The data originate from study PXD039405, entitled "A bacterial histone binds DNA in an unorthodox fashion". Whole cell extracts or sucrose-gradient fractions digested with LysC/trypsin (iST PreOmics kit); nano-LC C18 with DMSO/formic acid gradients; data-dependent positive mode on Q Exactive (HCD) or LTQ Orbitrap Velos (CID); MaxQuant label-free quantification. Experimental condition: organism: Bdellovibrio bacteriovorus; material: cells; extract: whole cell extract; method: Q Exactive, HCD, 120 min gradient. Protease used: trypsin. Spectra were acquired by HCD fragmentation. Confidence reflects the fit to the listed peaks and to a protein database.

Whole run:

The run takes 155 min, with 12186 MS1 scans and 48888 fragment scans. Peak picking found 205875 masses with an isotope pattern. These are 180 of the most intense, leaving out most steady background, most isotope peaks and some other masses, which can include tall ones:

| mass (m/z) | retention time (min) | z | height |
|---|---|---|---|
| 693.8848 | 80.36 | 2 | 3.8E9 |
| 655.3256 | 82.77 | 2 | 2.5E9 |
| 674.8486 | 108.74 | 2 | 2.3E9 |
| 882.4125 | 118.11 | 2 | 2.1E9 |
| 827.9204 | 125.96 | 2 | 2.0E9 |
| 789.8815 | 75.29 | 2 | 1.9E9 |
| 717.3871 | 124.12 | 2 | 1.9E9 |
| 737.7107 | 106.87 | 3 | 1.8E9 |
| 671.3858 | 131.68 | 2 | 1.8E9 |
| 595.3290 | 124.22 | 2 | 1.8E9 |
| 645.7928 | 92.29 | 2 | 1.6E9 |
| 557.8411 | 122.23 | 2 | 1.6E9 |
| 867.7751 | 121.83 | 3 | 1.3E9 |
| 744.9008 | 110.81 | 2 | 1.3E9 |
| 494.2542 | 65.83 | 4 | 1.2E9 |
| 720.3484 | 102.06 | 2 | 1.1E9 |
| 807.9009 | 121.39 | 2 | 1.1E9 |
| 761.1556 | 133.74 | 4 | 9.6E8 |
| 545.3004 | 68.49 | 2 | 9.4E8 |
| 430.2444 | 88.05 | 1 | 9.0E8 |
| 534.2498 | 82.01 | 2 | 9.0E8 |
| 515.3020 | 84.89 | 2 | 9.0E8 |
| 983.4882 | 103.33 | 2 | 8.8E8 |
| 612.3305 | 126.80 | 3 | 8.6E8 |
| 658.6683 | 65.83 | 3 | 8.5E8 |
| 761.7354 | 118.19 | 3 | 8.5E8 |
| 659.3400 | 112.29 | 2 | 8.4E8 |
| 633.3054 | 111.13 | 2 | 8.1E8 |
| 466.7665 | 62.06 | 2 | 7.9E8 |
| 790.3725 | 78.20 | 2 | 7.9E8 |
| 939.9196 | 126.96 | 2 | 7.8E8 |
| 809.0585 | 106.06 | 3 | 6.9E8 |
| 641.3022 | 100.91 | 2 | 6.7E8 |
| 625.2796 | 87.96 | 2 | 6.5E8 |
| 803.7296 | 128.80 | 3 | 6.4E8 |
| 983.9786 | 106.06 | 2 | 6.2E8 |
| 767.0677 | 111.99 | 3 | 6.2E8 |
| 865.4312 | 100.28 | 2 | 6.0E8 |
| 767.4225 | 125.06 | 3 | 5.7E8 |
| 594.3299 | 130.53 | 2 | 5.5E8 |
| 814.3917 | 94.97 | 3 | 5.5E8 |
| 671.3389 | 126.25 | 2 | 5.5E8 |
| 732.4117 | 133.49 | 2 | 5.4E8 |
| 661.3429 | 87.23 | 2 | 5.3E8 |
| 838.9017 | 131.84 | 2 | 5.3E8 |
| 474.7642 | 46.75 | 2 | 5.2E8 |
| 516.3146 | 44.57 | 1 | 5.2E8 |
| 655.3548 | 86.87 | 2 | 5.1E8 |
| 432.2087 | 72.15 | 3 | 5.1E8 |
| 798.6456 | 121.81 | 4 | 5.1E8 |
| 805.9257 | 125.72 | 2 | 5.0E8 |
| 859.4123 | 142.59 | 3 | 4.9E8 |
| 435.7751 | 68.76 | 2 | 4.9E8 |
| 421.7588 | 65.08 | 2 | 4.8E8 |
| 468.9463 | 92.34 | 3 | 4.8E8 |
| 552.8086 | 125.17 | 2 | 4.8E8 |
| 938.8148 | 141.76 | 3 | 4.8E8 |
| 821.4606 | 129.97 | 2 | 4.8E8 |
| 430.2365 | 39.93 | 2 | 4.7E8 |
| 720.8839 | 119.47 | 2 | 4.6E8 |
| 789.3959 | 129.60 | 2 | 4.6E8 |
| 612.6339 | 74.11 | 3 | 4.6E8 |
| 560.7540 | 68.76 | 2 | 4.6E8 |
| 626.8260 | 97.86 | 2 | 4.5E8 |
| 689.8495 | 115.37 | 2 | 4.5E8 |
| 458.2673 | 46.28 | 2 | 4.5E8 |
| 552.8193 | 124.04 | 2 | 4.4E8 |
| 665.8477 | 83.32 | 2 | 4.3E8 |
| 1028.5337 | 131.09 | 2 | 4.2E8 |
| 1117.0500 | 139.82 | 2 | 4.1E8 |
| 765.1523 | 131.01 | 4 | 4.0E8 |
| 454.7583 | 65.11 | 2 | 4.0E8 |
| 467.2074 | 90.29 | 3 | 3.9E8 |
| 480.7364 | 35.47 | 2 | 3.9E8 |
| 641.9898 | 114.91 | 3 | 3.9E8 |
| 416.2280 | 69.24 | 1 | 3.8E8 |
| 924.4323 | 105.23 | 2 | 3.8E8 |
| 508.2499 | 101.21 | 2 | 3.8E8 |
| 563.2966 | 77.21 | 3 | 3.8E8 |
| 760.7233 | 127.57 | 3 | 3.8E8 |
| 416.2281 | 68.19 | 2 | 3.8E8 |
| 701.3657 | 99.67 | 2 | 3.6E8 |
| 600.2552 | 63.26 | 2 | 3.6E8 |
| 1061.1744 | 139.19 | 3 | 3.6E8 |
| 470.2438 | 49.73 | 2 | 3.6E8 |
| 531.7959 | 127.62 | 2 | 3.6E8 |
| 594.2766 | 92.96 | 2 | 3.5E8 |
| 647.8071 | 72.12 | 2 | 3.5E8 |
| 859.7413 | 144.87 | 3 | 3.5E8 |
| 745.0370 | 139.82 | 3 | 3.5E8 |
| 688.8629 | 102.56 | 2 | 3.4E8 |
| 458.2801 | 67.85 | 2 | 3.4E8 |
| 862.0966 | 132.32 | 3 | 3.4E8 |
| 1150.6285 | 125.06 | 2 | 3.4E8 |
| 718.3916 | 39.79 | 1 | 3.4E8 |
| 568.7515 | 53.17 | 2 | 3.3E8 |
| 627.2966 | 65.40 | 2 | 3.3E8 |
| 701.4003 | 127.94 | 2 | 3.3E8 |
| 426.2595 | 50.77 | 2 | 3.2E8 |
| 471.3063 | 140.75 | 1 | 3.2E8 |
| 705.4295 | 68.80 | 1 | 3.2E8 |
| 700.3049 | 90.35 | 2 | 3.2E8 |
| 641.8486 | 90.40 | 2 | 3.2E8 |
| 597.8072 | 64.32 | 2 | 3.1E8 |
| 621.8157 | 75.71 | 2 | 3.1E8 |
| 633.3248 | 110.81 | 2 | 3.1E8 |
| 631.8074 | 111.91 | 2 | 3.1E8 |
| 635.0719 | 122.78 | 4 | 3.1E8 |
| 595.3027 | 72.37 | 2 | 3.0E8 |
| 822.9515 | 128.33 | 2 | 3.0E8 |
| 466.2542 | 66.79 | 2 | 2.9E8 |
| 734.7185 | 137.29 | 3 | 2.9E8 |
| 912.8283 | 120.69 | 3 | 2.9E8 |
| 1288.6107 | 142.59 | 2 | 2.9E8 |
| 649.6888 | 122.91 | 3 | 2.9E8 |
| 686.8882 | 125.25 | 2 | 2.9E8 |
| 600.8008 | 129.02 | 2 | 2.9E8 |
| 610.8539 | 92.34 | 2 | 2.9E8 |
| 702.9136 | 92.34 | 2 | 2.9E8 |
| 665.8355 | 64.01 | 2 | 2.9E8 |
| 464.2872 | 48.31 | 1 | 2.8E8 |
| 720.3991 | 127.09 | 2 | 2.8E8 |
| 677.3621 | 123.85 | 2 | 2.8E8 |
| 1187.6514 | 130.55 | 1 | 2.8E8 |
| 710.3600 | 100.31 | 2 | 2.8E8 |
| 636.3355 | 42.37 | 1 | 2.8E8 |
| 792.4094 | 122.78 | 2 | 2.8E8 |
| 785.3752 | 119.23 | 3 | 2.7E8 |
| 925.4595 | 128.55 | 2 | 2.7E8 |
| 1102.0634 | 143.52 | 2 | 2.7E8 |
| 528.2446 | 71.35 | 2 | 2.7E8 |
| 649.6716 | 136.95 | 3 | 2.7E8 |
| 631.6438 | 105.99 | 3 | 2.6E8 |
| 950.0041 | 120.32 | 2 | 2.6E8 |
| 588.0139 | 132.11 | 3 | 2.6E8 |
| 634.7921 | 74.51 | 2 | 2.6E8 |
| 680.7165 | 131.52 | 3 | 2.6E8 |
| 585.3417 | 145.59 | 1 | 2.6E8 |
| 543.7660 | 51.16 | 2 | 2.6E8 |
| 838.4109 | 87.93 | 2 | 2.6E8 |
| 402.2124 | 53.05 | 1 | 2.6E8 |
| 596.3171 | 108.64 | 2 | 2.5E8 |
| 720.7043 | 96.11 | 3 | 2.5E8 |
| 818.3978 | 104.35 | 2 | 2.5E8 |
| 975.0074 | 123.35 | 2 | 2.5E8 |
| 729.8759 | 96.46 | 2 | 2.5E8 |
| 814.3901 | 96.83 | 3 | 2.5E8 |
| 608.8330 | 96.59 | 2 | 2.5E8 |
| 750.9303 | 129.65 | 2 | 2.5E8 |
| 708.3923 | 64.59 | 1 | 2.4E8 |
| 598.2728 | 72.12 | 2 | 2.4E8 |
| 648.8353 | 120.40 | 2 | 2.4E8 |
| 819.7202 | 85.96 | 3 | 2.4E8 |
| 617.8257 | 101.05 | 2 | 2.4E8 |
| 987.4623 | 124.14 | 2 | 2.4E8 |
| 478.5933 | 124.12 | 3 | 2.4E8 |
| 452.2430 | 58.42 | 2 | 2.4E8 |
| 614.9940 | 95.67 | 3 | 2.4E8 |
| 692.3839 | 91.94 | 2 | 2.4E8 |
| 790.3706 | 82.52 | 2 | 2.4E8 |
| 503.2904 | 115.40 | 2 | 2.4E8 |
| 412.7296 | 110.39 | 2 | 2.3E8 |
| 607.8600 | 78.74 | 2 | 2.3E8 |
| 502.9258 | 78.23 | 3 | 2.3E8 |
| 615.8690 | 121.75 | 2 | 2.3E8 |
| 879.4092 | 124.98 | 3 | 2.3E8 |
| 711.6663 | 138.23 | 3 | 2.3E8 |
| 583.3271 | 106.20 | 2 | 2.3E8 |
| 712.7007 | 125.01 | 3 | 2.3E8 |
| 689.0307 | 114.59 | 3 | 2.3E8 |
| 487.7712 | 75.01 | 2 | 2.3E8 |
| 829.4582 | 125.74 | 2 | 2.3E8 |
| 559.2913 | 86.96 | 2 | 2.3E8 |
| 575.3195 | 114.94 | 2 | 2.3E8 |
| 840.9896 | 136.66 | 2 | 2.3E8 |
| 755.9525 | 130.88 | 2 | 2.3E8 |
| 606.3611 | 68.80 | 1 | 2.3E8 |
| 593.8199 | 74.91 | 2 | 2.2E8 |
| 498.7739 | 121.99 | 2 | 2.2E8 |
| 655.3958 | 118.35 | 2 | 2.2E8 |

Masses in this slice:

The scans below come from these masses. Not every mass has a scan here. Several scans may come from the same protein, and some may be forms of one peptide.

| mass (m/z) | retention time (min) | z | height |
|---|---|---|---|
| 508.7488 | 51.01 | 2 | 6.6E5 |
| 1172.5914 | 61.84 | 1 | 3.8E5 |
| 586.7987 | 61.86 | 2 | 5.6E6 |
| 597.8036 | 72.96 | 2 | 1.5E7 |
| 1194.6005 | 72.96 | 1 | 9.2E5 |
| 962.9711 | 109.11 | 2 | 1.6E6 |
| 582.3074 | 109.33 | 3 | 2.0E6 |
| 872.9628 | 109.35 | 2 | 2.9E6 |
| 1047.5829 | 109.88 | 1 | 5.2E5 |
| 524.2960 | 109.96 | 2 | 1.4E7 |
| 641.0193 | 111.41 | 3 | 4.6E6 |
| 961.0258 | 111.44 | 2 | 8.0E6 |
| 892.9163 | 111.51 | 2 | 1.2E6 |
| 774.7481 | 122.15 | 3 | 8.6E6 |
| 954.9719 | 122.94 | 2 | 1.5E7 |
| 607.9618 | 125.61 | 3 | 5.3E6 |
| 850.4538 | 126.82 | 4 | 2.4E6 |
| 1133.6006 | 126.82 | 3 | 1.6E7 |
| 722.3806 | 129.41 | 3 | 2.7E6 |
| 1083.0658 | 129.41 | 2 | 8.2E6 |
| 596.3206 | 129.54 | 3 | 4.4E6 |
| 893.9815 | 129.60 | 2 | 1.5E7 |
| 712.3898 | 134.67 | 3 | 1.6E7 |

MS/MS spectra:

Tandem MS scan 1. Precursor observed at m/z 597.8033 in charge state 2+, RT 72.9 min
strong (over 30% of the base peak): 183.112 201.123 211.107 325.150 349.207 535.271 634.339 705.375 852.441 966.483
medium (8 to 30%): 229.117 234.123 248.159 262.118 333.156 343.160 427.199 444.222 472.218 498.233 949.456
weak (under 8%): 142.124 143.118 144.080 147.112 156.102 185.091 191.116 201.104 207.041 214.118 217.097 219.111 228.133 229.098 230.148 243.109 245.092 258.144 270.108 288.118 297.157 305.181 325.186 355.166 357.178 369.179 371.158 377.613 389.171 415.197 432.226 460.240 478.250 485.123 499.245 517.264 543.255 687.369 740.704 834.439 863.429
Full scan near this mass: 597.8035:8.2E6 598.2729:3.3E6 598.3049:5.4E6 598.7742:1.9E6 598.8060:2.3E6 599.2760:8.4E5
Explained peaks: 147.112 y1, 248.159 y2, 349.207 y3, 478.250 y4, 535.271 y5, 634.339 y6, 705.375 y7, 852.441 y8, 966.483 y9, 229.117 b2, 343.160 b3, 230.148 y2-18, 460.240 y4-18, 517.264 y5-18, 687.369 y7-18, 834.439 y8-18, 949.456 y9-17, 211.107 b2-18, 325.150 b3-18, 472.218 b4-18, 543.255 b5-18, 201.123 a2, 191.116 internal FA-28, 214.118 internal VN, 219.111 internal FA, 228.133 internal AVG, 234.123 internal NF-28, 262.118 internal NF, 270.108 internal GET-18, 288.118 internal GET, 333.156 internal NFA, 357.178 internal AVGE, 432.226 internal VNFA
ID: EVNFAVGETTK [confident]

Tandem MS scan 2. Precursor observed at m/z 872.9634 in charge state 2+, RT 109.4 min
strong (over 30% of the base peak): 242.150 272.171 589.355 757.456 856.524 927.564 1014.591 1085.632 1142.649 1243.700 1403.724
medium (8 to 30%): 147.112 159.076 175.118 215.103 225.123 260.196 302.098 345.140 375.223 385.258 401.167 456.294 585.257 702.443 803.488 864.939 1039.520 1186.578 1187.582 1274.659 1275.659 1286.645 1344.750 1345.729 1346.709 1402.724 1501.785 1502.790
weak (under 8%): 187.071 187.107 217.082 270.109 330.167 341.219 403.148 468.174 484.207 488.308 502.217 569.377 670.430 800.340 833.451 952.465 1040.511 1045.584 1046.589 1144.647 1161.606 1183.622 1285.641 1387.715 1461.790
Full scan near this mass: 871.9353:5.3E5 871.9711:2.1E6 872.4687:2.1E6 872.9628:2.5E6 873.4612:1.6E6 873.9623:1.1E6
Explained peaks: 175.118 y1, 272.171 y2, 385.258 y3, 456.294 y4, 569.377 y5, 670.430 y6, 757.456 y7, 856.524 y8, 927.564 y9, 1014.591 y10, 1085.632 y11, 1142.649 y12, 1243.700 y13, 1344.750 y14, 215.103 b2, 401.167 b4, 502.217 b5, 484.207 b5-18, 585.257 b6-18, 800.340 b9-18, 187.107 a2, 159.076 internal TG, 187.071 internal DA, 217.082 internal DT, 302.098 internal DAD, 403.148 internal DADT
ID: VDADTTGASAVSTLALPR [probable]

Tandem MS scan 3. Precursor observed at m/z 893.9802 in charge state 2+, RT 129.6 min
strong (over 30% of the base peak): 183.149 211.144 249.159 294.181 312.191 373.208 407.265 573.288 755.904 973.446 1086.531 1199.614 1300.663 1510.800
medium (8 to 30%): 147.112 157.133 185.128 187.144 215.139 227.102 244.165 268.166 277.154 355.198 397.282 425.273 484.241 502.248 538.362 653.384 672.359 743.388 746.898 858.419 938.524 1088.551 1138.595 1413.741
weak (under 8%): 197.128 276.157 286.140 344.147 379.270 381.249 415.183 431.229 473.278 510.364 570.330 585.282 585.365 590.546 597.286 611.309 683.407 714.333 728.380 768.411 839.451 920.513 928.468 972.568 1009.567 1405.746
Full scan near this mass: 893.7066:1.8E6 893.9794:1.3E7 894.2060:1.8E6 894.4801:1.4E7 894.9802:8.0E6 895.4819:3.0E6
Explained peaks: 147.112 y1, 276.157 y2, 373.208 y3, 502.248 y4, 573.288 y5, 672.359 y6, 743.388 y7, 858.419 y8, 973.446 y9, 1086.531 y10, 1199.614 y11, 1300.663 y12, 1413.741 y13, 1510.800 y14, 755.904 y14^2+, 277.154 b2, 355.198 y3-18, 484.241 y4-18, 746.898 y14-18^2+, 570.330 b5-18, 683.407 b6-18, 249.159 a2, 183.149 internal IP-28, 187.144 internal LT-28, 197.128 internal LT-18, 211.144 internal IP, 215.139 internal LT, 227.102 internal EP, 286.140 internal DAV, 294.181 internal PLT-18, 312.191 internal PLT, 344.147 internal LDD, 415.183 internal LDDA, 425.273 internal IPLT, 538.362 internal PLTIL, 653.384 internal PLTILD
ID: YIPLTILDDAVAEPEK [confident]

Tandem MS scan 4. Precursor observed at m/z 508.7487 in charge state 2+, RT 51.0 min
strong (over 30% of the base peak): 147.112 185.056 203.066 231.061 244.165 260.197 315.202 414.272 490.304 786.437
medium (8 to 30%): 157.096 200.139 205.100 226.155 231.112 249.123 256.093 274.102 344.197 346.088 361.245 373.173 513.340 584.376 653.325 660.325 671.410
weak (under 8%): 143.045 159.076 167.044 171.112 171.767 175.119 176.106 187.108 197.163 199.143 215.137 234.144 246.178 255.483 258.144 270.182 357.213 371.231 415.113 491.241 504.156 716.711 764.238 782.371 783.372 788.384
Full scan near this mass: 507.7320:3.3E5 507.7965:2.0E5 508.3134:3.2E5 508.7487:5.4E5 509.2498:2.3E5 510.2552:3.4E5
Explained peaks: 147.112 y1, 244.165 y2, 315.202 y3, 414.272 y4, 513.340 y5, 584.376 y6, 671.410 y7, 786.437 y8, 231.061 b2, 346.088 b3, 504.156 b5, 226.155 y2-18, 415.113 b4-18, 203.066 a2, 159.076 internal SA, 171.112 internal AV, 199.143 internal VV, 256.093 internal DSA-18, 258.144 internal SAV, 270.182 internal AVV, 274.102 internal DSA, 357.213 internal SAVV, 373.173 internal DSAV
ID: DDDSAVVAPK [confident]

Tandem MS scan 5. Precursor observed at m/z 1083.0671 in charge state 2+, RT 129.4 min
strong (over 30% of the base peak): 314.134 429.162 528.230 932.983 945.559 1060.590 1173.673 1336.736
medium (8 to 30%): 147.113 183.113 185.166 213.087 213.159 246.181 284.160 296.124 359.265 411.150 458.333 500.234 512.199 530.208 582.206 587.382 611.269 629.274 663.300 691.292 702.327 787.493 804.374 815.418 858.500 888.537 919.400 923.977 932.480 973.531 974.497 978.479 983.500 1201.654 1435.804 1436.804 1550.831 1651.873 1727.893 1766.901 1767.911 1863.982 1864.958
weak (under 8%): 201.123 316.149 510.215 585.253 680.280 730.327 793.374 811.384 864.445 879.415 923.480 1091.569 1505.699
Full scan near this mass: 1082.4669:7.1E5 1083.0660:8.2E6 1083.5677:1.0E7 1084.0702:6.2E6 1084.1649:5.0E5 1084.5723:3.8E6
Explained peaks: 147.113 y1, 246.181 y2, 359.265 y3, 458.333 y4, 587.382 y5, 787.493 y7, 888.537 y8, 945.559 y9, 1060.590 y10, 1173.673 y11, 1336.736 y12, 1435.804 y13, 1550.831 y14, 1651.873 y15, 1766.901 y16, 932.480 y17^2+, 201.123 b2, 730.327 b7, 923.480 y17-18^2+, 923.977 y17-17^2+, 974.497 y18-17^2+, 183.113 b2-18, 284.160 b3-18, 811.384 b8-18, 702.327 a7, 185.166 internal VI-28, 213.087 internal PD, 213.159 internal VI, 296.124 internal TPD-18, 314.134 internal TPD, 316.149 internal TDV, 429.162 internal PDTD, 528.230 internal PDTDV, 691.292 internal PDTDVY, 932.983 y17^2+ isotope, 1436.804 y13 isotope, 1767.911 y16 isotope
ID: LSTPDTDVYLDGTSLEVIVK [confident]

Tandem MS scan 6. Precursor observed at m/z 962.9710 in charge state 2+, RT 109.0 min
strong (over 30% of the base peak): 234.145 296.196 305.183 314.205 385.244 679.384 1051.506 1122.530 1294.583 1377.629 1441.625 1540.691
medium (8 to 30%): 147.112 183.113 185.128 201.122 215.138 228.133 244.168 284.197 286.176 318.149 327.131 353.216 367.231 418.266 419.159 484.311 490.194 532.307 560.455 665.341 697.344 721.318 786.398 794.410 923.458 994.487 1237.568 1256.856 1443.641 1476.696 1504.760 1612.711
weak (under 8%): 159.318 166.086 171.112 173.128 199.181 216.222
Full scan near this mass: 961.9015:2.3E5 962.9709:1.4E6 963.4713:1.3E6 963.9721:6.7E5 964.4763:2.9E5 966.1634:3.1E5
Explained peaks: 147.112 y1, 234.145 y2, 305.183 y3, 418.266 y4, 532.307 y5, 679.384 y6, 794.410 y7, 923.458 y8, 994.487 y9, 1051.506 y10, 1122.530 y11, 1237.568 y12, 1294.583 y13, 1441.625 y14, 721.318 y14^2+, 1540.691 y15, 201.122 b2, 314.205 b3, 385.244 b4, 484.311 b5, 1377.629 y14-64, 1476.696 y15-64, 183.113 b2-18, 296.196 b3-18, 367.231 b4-18, 173.128 a2, 171.112 internal AV, 185.128 internal IA, 215.138 internal TI, 228.133 internal NL, 284.197 internal IAV, 286.176 internal TIA, 318.149 internal AVM(+15.99), 419.159 internal VM(+15.99)GD
ID: VTIAVM(+15.99)GDAGAEDFNLASK [confident]

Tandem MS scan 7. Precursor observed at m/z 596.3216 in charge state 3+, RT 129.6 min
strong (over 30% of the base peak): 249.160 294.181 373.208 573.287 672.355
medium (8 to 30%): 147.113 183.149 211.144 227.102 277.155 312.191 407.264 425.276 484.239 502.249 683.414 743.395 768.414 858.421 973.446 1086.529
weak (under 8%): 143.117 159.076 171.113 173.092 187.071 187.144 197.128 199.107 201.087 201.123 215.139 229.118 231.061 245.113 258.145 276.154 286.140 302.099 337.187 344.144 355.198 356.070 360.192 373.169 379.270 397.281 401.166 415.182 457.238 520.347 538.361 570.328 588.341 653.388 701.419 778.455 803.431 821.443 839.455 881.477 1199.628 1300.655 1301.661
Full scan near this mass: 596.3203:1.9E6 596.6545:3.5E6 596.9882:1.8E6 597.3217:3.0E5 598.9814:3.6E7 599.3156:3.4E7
Same neutral mass as scan 3, at another charge and at about the same time. Shared peaks include scan 3's y5, y6, y7, y8, y9, y10, y11 and y12.
Explained peaks: 147.113 y1, 276.154 y2, 373.208 y3, 502.249 y4, 573.287 y5, 672.355 y6, 743.395 y7, 858.421 y8, 973.446 y9, 1086.529 y10, 1199.628 y11, 1300.655 y12, 277.155 b2, 588.341 b5, 701.419 b6, 258.145 y2-18, 355.198 y3-18, 484.239 y4-18, 803.431 y15-18^2+, 570.328 b5-18, 683.414 b6-18, 249.160 a2, 143.117 internal AV-28, 159.076 internal DA-28, 171.113 internal AV, 173.092 internal AE-28, 183.149 internal IP-28, 187.071 internal DA, 187.144 internal LT-28, 197.128 internal LT-18, 199.107 internal EP-28, 201.087 internal AE, 201.123 internal LD-28, 211.144 internal IP, 215.139 internal LT, 227.102 internal EP, 229.118 internal LD, 231.061 internal DD, 286.140 internal DAV, 294.181 internal PLT-18, 302.099 internal DDA, 312.191 internal PLT, 344.144 internal LDD, 401.166 internal DDAV, 415.182 internal LDDA, 425.276 internal IPLT, 538.361 internal PLTIL, 653.388 internal PLTILD, 1301.661 y12 isotope
ID: YIPLTILDDAVAEPEK [confident]

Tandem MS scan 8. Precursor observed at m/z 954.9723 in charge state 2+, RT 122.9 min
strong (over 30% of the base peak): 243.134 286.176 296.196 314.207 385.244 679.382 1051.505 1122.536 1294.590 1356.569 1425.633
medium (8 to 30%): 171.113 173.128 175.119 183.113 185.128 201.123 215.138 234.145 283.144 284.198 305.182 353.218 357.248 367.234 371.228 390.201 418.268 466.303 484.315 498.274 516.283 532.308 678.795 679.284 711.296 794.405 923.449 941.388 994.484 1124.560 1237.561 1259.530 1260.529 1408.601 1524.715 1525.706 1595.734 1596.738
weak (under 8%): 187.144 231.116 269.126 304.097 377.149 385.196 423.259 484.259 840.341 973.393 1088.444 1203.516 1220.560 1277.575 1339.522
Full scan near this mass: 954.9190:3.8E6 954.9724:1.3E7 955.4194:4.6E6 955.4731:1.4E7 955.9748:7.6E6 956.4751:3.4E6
Against scan 6, this peptide measures about 16.00 Da lighter. The peaks in common include scan 6's y6, y7, y8, y9, y10, y11, y12 and y13. Shifted by that mass: scan 6's y14 to 1425.633.
Explained peaks: 234.145 y2, 305.182 y3, 418.268 y4, 532.308 y5, 679.382 y6, 794.405 y7, 923.449 y8, 994.484 y9, 1051.505 y10, 1122.536 y11, 1237.561 y12, 1294.590 y13, 1425.633 y14, 1595.734 y16, 201.123 b2, 314.207 b3, 385.244 b4, 484.315 b5, 1277.575 y13-17, 1408.601 y14-17, 183.113 b2-18, 296.196 b3-18, 367.234 b4-18, 466.303 b5-18, 173.128 a2, 357.248 a4, 171.113 internal AV, 185.128 internal IA, 187.144 internal TI-28, 215.138 internal TI, 231.116 internal VM, 284.198 internal IAV, 286.176 internal TIA, 304.097 internal MGD, 377.149 internal DFN, 1596.738 y16 isotope
ID: VTIAVMGDAGAEDFNLASK [confident]
Apparently also in the isolation window: IEFYPGNFTEYEEDR, charge 2, m/z 954.92; its peaks: 175.119 y1, 243.134 b2, 390.201 b3, 711.296 y5, 840.341 y6, 941.388 y7, 1356.569 y11

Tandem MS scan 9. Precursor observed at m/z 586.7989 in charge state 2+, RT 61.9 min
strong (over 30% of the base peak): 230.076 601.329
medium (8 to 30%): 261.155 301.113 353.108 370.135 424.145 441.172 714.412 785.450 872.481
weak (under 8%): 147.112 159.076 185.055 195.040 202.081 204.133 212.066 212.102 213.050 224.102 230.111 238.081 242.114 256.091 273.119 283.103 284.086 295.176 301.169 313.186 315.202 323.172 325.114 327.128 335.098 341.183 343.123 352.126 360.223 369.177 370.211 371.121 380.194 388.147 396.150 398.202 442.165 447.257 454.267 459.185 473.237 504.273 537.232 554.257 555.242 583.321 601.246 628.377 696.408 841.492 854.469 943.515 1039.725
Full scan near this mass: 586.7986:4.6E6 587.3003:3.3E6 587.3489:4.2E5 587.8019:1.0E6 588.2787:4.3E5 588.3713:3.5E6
Explained peaks: 147.112 y1, 204.133 y2, 261.155 y3, 360.223 y4, 447.257 y5, 504.273 y6, 601.329 y7, 301.169 y7^2+, 714.412 y8, 785.450 y9, 872.481 y10, 943.515 y11, 230.076 b2, 301.113 b3, 388.147 b4, 459.185 b5, 583.321 y7-18, 696.408 y8-18, 854.469 y10-18, 212.066 b2-18, 213.050 b2-17, 283.103 b3-18, 284.086 b3-17, 370.135 b4-18, 371.121 b4-17, 441.172 b5-18, 554.257 b6-18, 555.242 b6-17, 202.081 a2, 273.119 a3, 159.076 internal AS, 212.102 internal ASA-18, 224.102 internal PGS-18, 230.111 internal ASA, 242.114 internal PGS, 341.183 internal PGSV, 398.202 internal PGSVG
ID: DNASALPGSVGGK [confident]

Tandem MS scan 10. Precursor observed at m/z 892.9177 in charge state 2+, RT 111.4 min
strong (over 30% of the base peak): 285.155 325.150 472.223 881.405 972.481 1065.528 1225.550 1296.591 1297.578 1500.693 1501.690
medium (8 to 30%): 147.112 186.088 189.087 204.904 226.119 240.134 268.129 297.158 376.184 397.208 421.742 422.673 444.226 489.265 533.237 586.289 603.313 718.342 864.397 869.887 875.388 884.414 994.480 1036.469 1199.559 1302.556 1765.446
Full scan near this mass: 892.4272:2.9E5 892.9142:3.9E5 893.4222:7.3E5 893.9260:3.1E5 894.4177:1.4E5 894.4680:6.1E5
Explained peaks: 147.112 y1, 489.265 y4, 603.313 y5, 718.342 y6, 881.405 y7, 994.480 y8, 1065.528 y9, 1225.550 y10, 1500.693 y13, 186.088 b2, 285.155 b3, 1296.591 b12, 586.289 y5-17, 268.129 b3-17, 325.150 b4-17, 472.223 b5-17, 884.414 parent-17^2+, 1501.690 y13 isotope
ID: QGVGFAC(+57.02)ALYDNNDLK [confident]

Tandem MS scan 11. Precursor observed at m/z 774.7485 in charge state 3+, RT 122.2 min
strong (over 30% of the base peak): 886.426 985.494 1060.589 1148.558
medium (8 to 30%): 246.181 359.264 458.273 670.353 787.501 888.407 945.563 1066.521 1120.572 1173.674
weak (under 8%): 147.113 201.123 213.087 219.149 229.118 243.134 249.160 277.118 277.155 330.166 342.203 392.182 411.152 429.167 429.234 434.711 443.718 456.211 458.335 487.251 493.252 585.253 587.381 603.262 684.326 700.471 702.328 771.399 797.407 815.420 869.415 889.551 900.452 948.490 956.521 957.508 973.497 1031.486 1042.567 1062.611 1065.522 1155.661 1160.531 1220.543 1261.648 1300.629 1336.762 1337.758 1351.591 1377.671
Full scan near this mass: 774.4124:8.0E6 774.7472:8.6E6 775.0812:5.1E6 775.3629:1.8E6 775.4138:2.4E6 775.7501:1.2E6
Explained peaks: 147.113 y1, 246.181 y2, 359.264 y3, 458.335 y4, 587.381 y5, 787.501 y7, 945.563 y9, 1060.589 y10, 1173.674 y11, 458.273 b4, 670.353 b6, 771.399 b7, 886.426 b8, 443.718 b8^2+, 985.494 b9, 493.252 b9^2+, 1148.558 b10, 1261.648 b11, 1155.661 y11-18, 434.711 b8-18^2+, 1120.572 a10, 201.123 internal LS, 213.087 internal PD, 229.118 internal LD, 243.134 internal LE, 249.160 internal YL-28, 277.155 internal YL, 330.166 internal SLE, 342.203 internal LEV, 392.182 internal YLD, 429.234 internal SLEV
ID: RLSTPDTDVYLDGTSLEVIVK via the M+1 peak [confident]

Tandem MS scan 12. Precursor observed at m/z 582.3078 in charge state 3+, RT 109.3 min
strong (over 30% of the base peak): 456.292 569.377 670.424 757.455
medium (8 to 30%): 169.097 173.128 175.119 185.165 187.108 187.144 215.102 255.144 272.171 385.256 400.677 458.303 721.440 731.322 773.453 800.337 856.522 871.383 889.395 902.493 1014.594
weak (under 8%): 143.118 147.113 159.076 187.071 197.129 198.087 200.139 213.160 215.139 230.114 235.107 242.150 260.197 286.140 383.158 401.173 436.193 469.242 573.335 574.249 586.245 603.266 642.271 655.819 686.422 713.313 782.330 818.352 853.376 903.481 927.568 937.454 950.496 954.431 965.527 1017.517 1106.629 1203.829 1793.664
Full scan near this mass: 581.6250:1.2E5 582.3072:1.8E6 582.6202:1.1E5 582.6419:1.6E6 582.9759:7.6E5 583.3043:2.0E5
The same neutral mass as scan 2, in a different charge state and at about the same time. Shared peaks include scan 2's y3, y4, y5, y6, y7, y8, y9 and y10.
Explained peaks: 175.119 y1, 272.171 y2, 385.256 y3, 456.292 y4, 569.377 y5, 670.424 y6, 757.455 y7, 856.522 y8, 927.568 y9, 1014.594 y10, 215.102 b2, 286.140 b3, 401.173 b4, 603.266 b6, 731.322 b8, 818.352 b9, 889.395 b10, 255.144 y2-17, 383.158 b4-18, 642.271 b7-18, 713.313 b8-18, 800.337 b9-18, 871.383 b10-18, 187.108 a2, 159.076 internal TG, 187.071 internal DA, 187.144 internal TL-28, 197.129 internal TL-18, 215.139 internal TL, 230.114 internal TGA
ID: VDADTTGASAVSTLALPR [confident]

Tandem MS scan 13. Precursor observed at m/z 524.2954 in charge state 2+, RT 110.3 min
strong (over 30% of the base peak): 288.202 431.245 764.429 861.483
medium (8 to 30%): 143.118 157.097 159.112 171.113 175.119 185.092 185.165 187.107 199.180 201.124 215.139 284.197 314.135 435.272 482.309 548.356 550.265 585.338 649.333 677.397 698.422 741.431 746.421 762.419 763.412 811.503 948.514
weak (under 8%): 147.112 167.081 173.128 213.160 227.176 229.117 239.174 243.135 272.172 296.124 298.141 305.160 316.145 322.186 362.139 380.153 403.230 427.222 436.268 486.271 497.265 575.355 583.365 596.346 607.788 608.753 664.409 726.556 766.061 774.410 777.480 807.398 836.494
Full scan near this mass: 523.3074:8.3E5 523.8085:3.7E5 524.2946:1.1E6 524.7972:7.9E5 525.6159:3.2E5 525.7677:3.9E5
Explained peaks: 175.119 y1, 322.186 y2, 435.272 y3, 548.356 y4, 677.397 y5, 764.429 y6, 861.483 y7, 431.245 y7^2+, 948.514 y8, 187.107 b2, 305.160 y2-17, 746.421 y6-18, 159.112 a2, 157.097 internal SP-28, 167.081 internal SP-18, 185.092 internal SP, 199.180 internal LL-28, 215.139 internal EL-28, 227.176 internal LL, 243.135 internal EL, 296.124 internal PSE-18, 314.135 internal PSE
ID: VSPSELLFR [confident]
Apparently also in the isolation window: GLLLVM(+15.99)DIR, charge 2, m/z 523.31; its peaks: 171.113 b2, 284.197 b3, 288.202 y2, 403.230 y3, 550.265 y4, 649.333 y5, 762.419 y6

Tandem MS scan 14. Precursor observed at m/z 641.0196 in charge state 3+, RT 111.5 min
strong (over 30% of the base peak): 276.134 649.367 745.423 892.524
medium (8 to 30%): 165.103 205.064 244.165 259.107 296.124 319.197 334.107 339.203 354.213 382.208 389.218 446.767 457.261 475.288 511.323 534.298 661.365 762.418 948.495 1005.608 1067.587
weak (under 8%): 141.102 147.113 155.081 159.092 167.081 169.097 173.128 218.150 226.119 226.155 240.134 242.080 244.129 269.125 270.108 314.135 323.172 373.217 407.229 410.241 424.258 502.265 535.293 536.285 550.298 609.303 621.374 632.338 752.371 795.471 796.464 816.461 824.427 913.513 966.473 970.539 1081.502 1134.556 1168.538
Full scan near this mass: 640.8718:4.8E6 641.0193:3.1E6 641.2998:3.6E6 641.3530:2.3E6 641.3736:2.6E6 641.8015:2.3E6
Explained peaks: 147.113 y1, 244.165 y2, 407.229 y3, 535.293 y4, 745.423 y6, 373.217 y6^2+, 816.461 y7, 913.513 y8, 457.261 y8^2+, 970.539 y9, 1067.587 y10, 534.298 y10^2+, 244.129 b3, 226.155 y2-18, 226.119 b3-18, 339.203 b4-18, 296.124 internal PSE-18, 314.135 internal PSE, 323.172 internal PGPA, 410.241 internal APLQ, 502.265 internal PLQY
ID: VGSILAPSEPGPAPLQYPK [confident]
Apparently also in the isolation window: FQIPGNIPAVPK, charge 2, m/z 640.87; its peaks: 276.134 b2, 389.218 b3, 511.323 y5, 795.471 y8, 892.524 y9, 1005.608 y10

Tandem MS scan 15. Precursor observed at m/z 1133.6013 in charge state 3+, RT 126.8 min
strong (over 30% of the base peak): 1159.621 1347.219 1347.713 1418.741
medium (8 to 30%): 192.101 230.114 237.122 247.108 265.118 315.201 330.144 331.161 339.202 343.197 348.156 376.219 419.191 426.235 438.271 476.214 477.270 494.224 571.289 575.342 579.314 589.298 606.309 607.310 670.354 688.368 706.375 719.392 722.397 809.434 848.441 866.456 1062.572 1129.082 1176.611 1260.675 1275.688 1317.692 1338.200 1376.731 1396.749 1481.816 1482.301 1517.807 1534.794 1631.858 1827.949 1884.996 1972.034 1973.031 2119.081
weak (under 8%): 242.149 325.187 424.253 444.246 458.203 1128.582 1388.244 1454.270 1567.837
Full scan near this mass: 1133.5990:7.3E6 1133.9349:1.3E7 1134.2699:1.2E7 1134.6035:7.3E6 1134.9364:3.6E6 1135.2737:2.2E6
Explained peaks: 376.219 y4, 477.270 y5, 606.309 y6, 719.392 y7, 848.441 y8, 1062.572 y10, 1159.621 y11, 1260.675 y12, 1317.692 y13, 1418.741 y14, 1517.807 y15, 1631.858 y16, 1827.949 y18, 1884.996 y19, 1972.034 y20, 2119.081 y21, 1128.582 y22^2+, 1347.219 y26^2+, 1396.749 y27^2+, 1481.816 y29^2+, 1567.837 y31^2+, 265.118 b2, 494.224 b5, 607.310 b6, 706.375 b7, 1338.200 y26-18^2+, 247.108 b2-18, 348.156 b3-18, 419.191 b4-18, 476.214 b5-18, 589.298 b6-18, 688.368 b7-18, 1388.244 b27-18^2+, 237.122 a2, 579.314 a6, 230.114 internal TAG, 242.149 internal IQ, 331.161 internal TTAG, 339.202 internal PIQ, 343.197 internal TAGI, 438.271 internal VPIQ, 722.397 internal PIQVHF, 1129.082 y22^2+ isotope, 1347.713 y26^2+ isotope, 1973.031 y20 isotope
ID: YTTAGIVPIQVHFSGPVNVTGTPTLELETGATK [confident]

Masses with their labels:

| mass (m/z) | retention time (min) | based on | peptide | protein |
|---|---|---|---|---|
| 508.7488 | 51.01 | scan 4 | DDDSAVVAPK | Putative UVB-resistance protein (Q6MKB8) |
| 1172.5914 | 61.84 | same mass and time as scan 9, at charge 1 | DNASALPGSVGGK | Putative UVB-resistance protein (Q6MKB8) |
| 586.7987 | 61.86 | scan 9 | DNASALPGSVGGK | Putative UVB-resistance protein (Q6MKB8) |
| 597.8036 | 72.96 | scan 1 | EVNFAVGETTK | Putative UVB-resistance protein (Q6MKB8) |
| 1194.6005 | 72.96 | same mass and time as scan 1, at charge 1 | EVNFAVGETTK | Putative UVB-resistance protein (Q6MKB8) |
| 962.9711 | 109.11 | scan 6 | VTIAVM(+15.99)GDAGAEDFNLASK | Putative UVB-resistance protein (Q6MKB8) |
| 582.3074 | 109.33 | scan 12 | VDADTTGASAVSTLALPR | Putative UVB-resistance protein (Q6MKB8) |
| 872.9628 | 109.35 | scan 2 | VDADTTGASAVSTLALPR | Putative UVB-resistance protein (Q6MKB8) |
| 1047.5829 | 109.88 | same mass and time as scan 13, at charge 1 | VSPSELLFR | Putative UVB-resistance protein (Q6MKB8) |
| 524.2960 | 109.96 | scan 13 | VSPSELLFR | Putative UVB-resistance protein (Q6MKB8) |
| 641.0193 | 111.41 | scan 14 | VGSILAPSEPGPAPLQYPK | Putative UVB-resistance protein (Q6MKB8) |
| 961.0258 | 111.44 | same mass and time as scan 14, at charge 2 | VGSILAPSEPGPAPLQYPK | Putative UVB-resistance protein (Q6MKB8) |
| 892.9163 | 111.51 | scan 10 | QGVGFAC(+57.02)ALYDNNDLK | Putative UVB-resistance protein (Q6MKB8) |
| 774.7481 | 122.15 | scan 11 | RLSTPDTDVYLDGTSLEVIVK via the M+1 peak | Putative UVB-resistance protein (Q6MKB8) |
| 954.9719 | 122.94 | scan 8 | VTIAVMGDAGAEDFNLASK | Putative UVB-resistance protein (Q6MKB8) |
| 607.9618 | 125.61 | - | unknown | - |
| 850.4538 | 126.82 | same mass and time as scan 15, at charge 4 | YTTAGIVPIQVHFSGPVNVTGTPTLELETGATK | Putative UVB-resistance protein (Q6MKB8) |
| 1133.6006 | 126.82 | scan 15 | YTTAGIVPIQVHFSGPVNVTGTPTLELETGATK | Putative UVB-resistance protein (Q6MKB8) |
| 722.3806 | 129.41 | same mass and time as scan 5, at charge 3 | LSTPDTDVYLDGTSLEVIVK | Putative UVB-resistance protein (Q6MKB8) |
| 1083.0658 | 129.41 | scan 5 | LSTPDTDVYLDGTSLEVIVK | Putative UVB-resistance protein (Q6MKB8) |
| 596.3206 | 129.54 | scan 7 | YIPLTILDDAVAEPEK | Putative UVB-resistance protein (Q6MKB8) |
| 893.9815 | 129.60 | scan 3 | YIPLTILDDAVAEPEK | Putative UVB-resistance protein (Q6MKB8) |
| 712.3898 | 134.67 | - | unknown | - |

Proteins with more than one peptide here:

- Scans 1, 2, 3, 4, 5, 6, 7, 8, 9, 10, 11, 12, 13, 14 and 15: 12 peptides of Putative UVB-resistance protein (Bd2486, Q6MKB8). These scans cover residues 33-51, 55-105, 193-213, 243-251, 338-383, 409-418, 424-439 and 494-506 of its 1128 residues.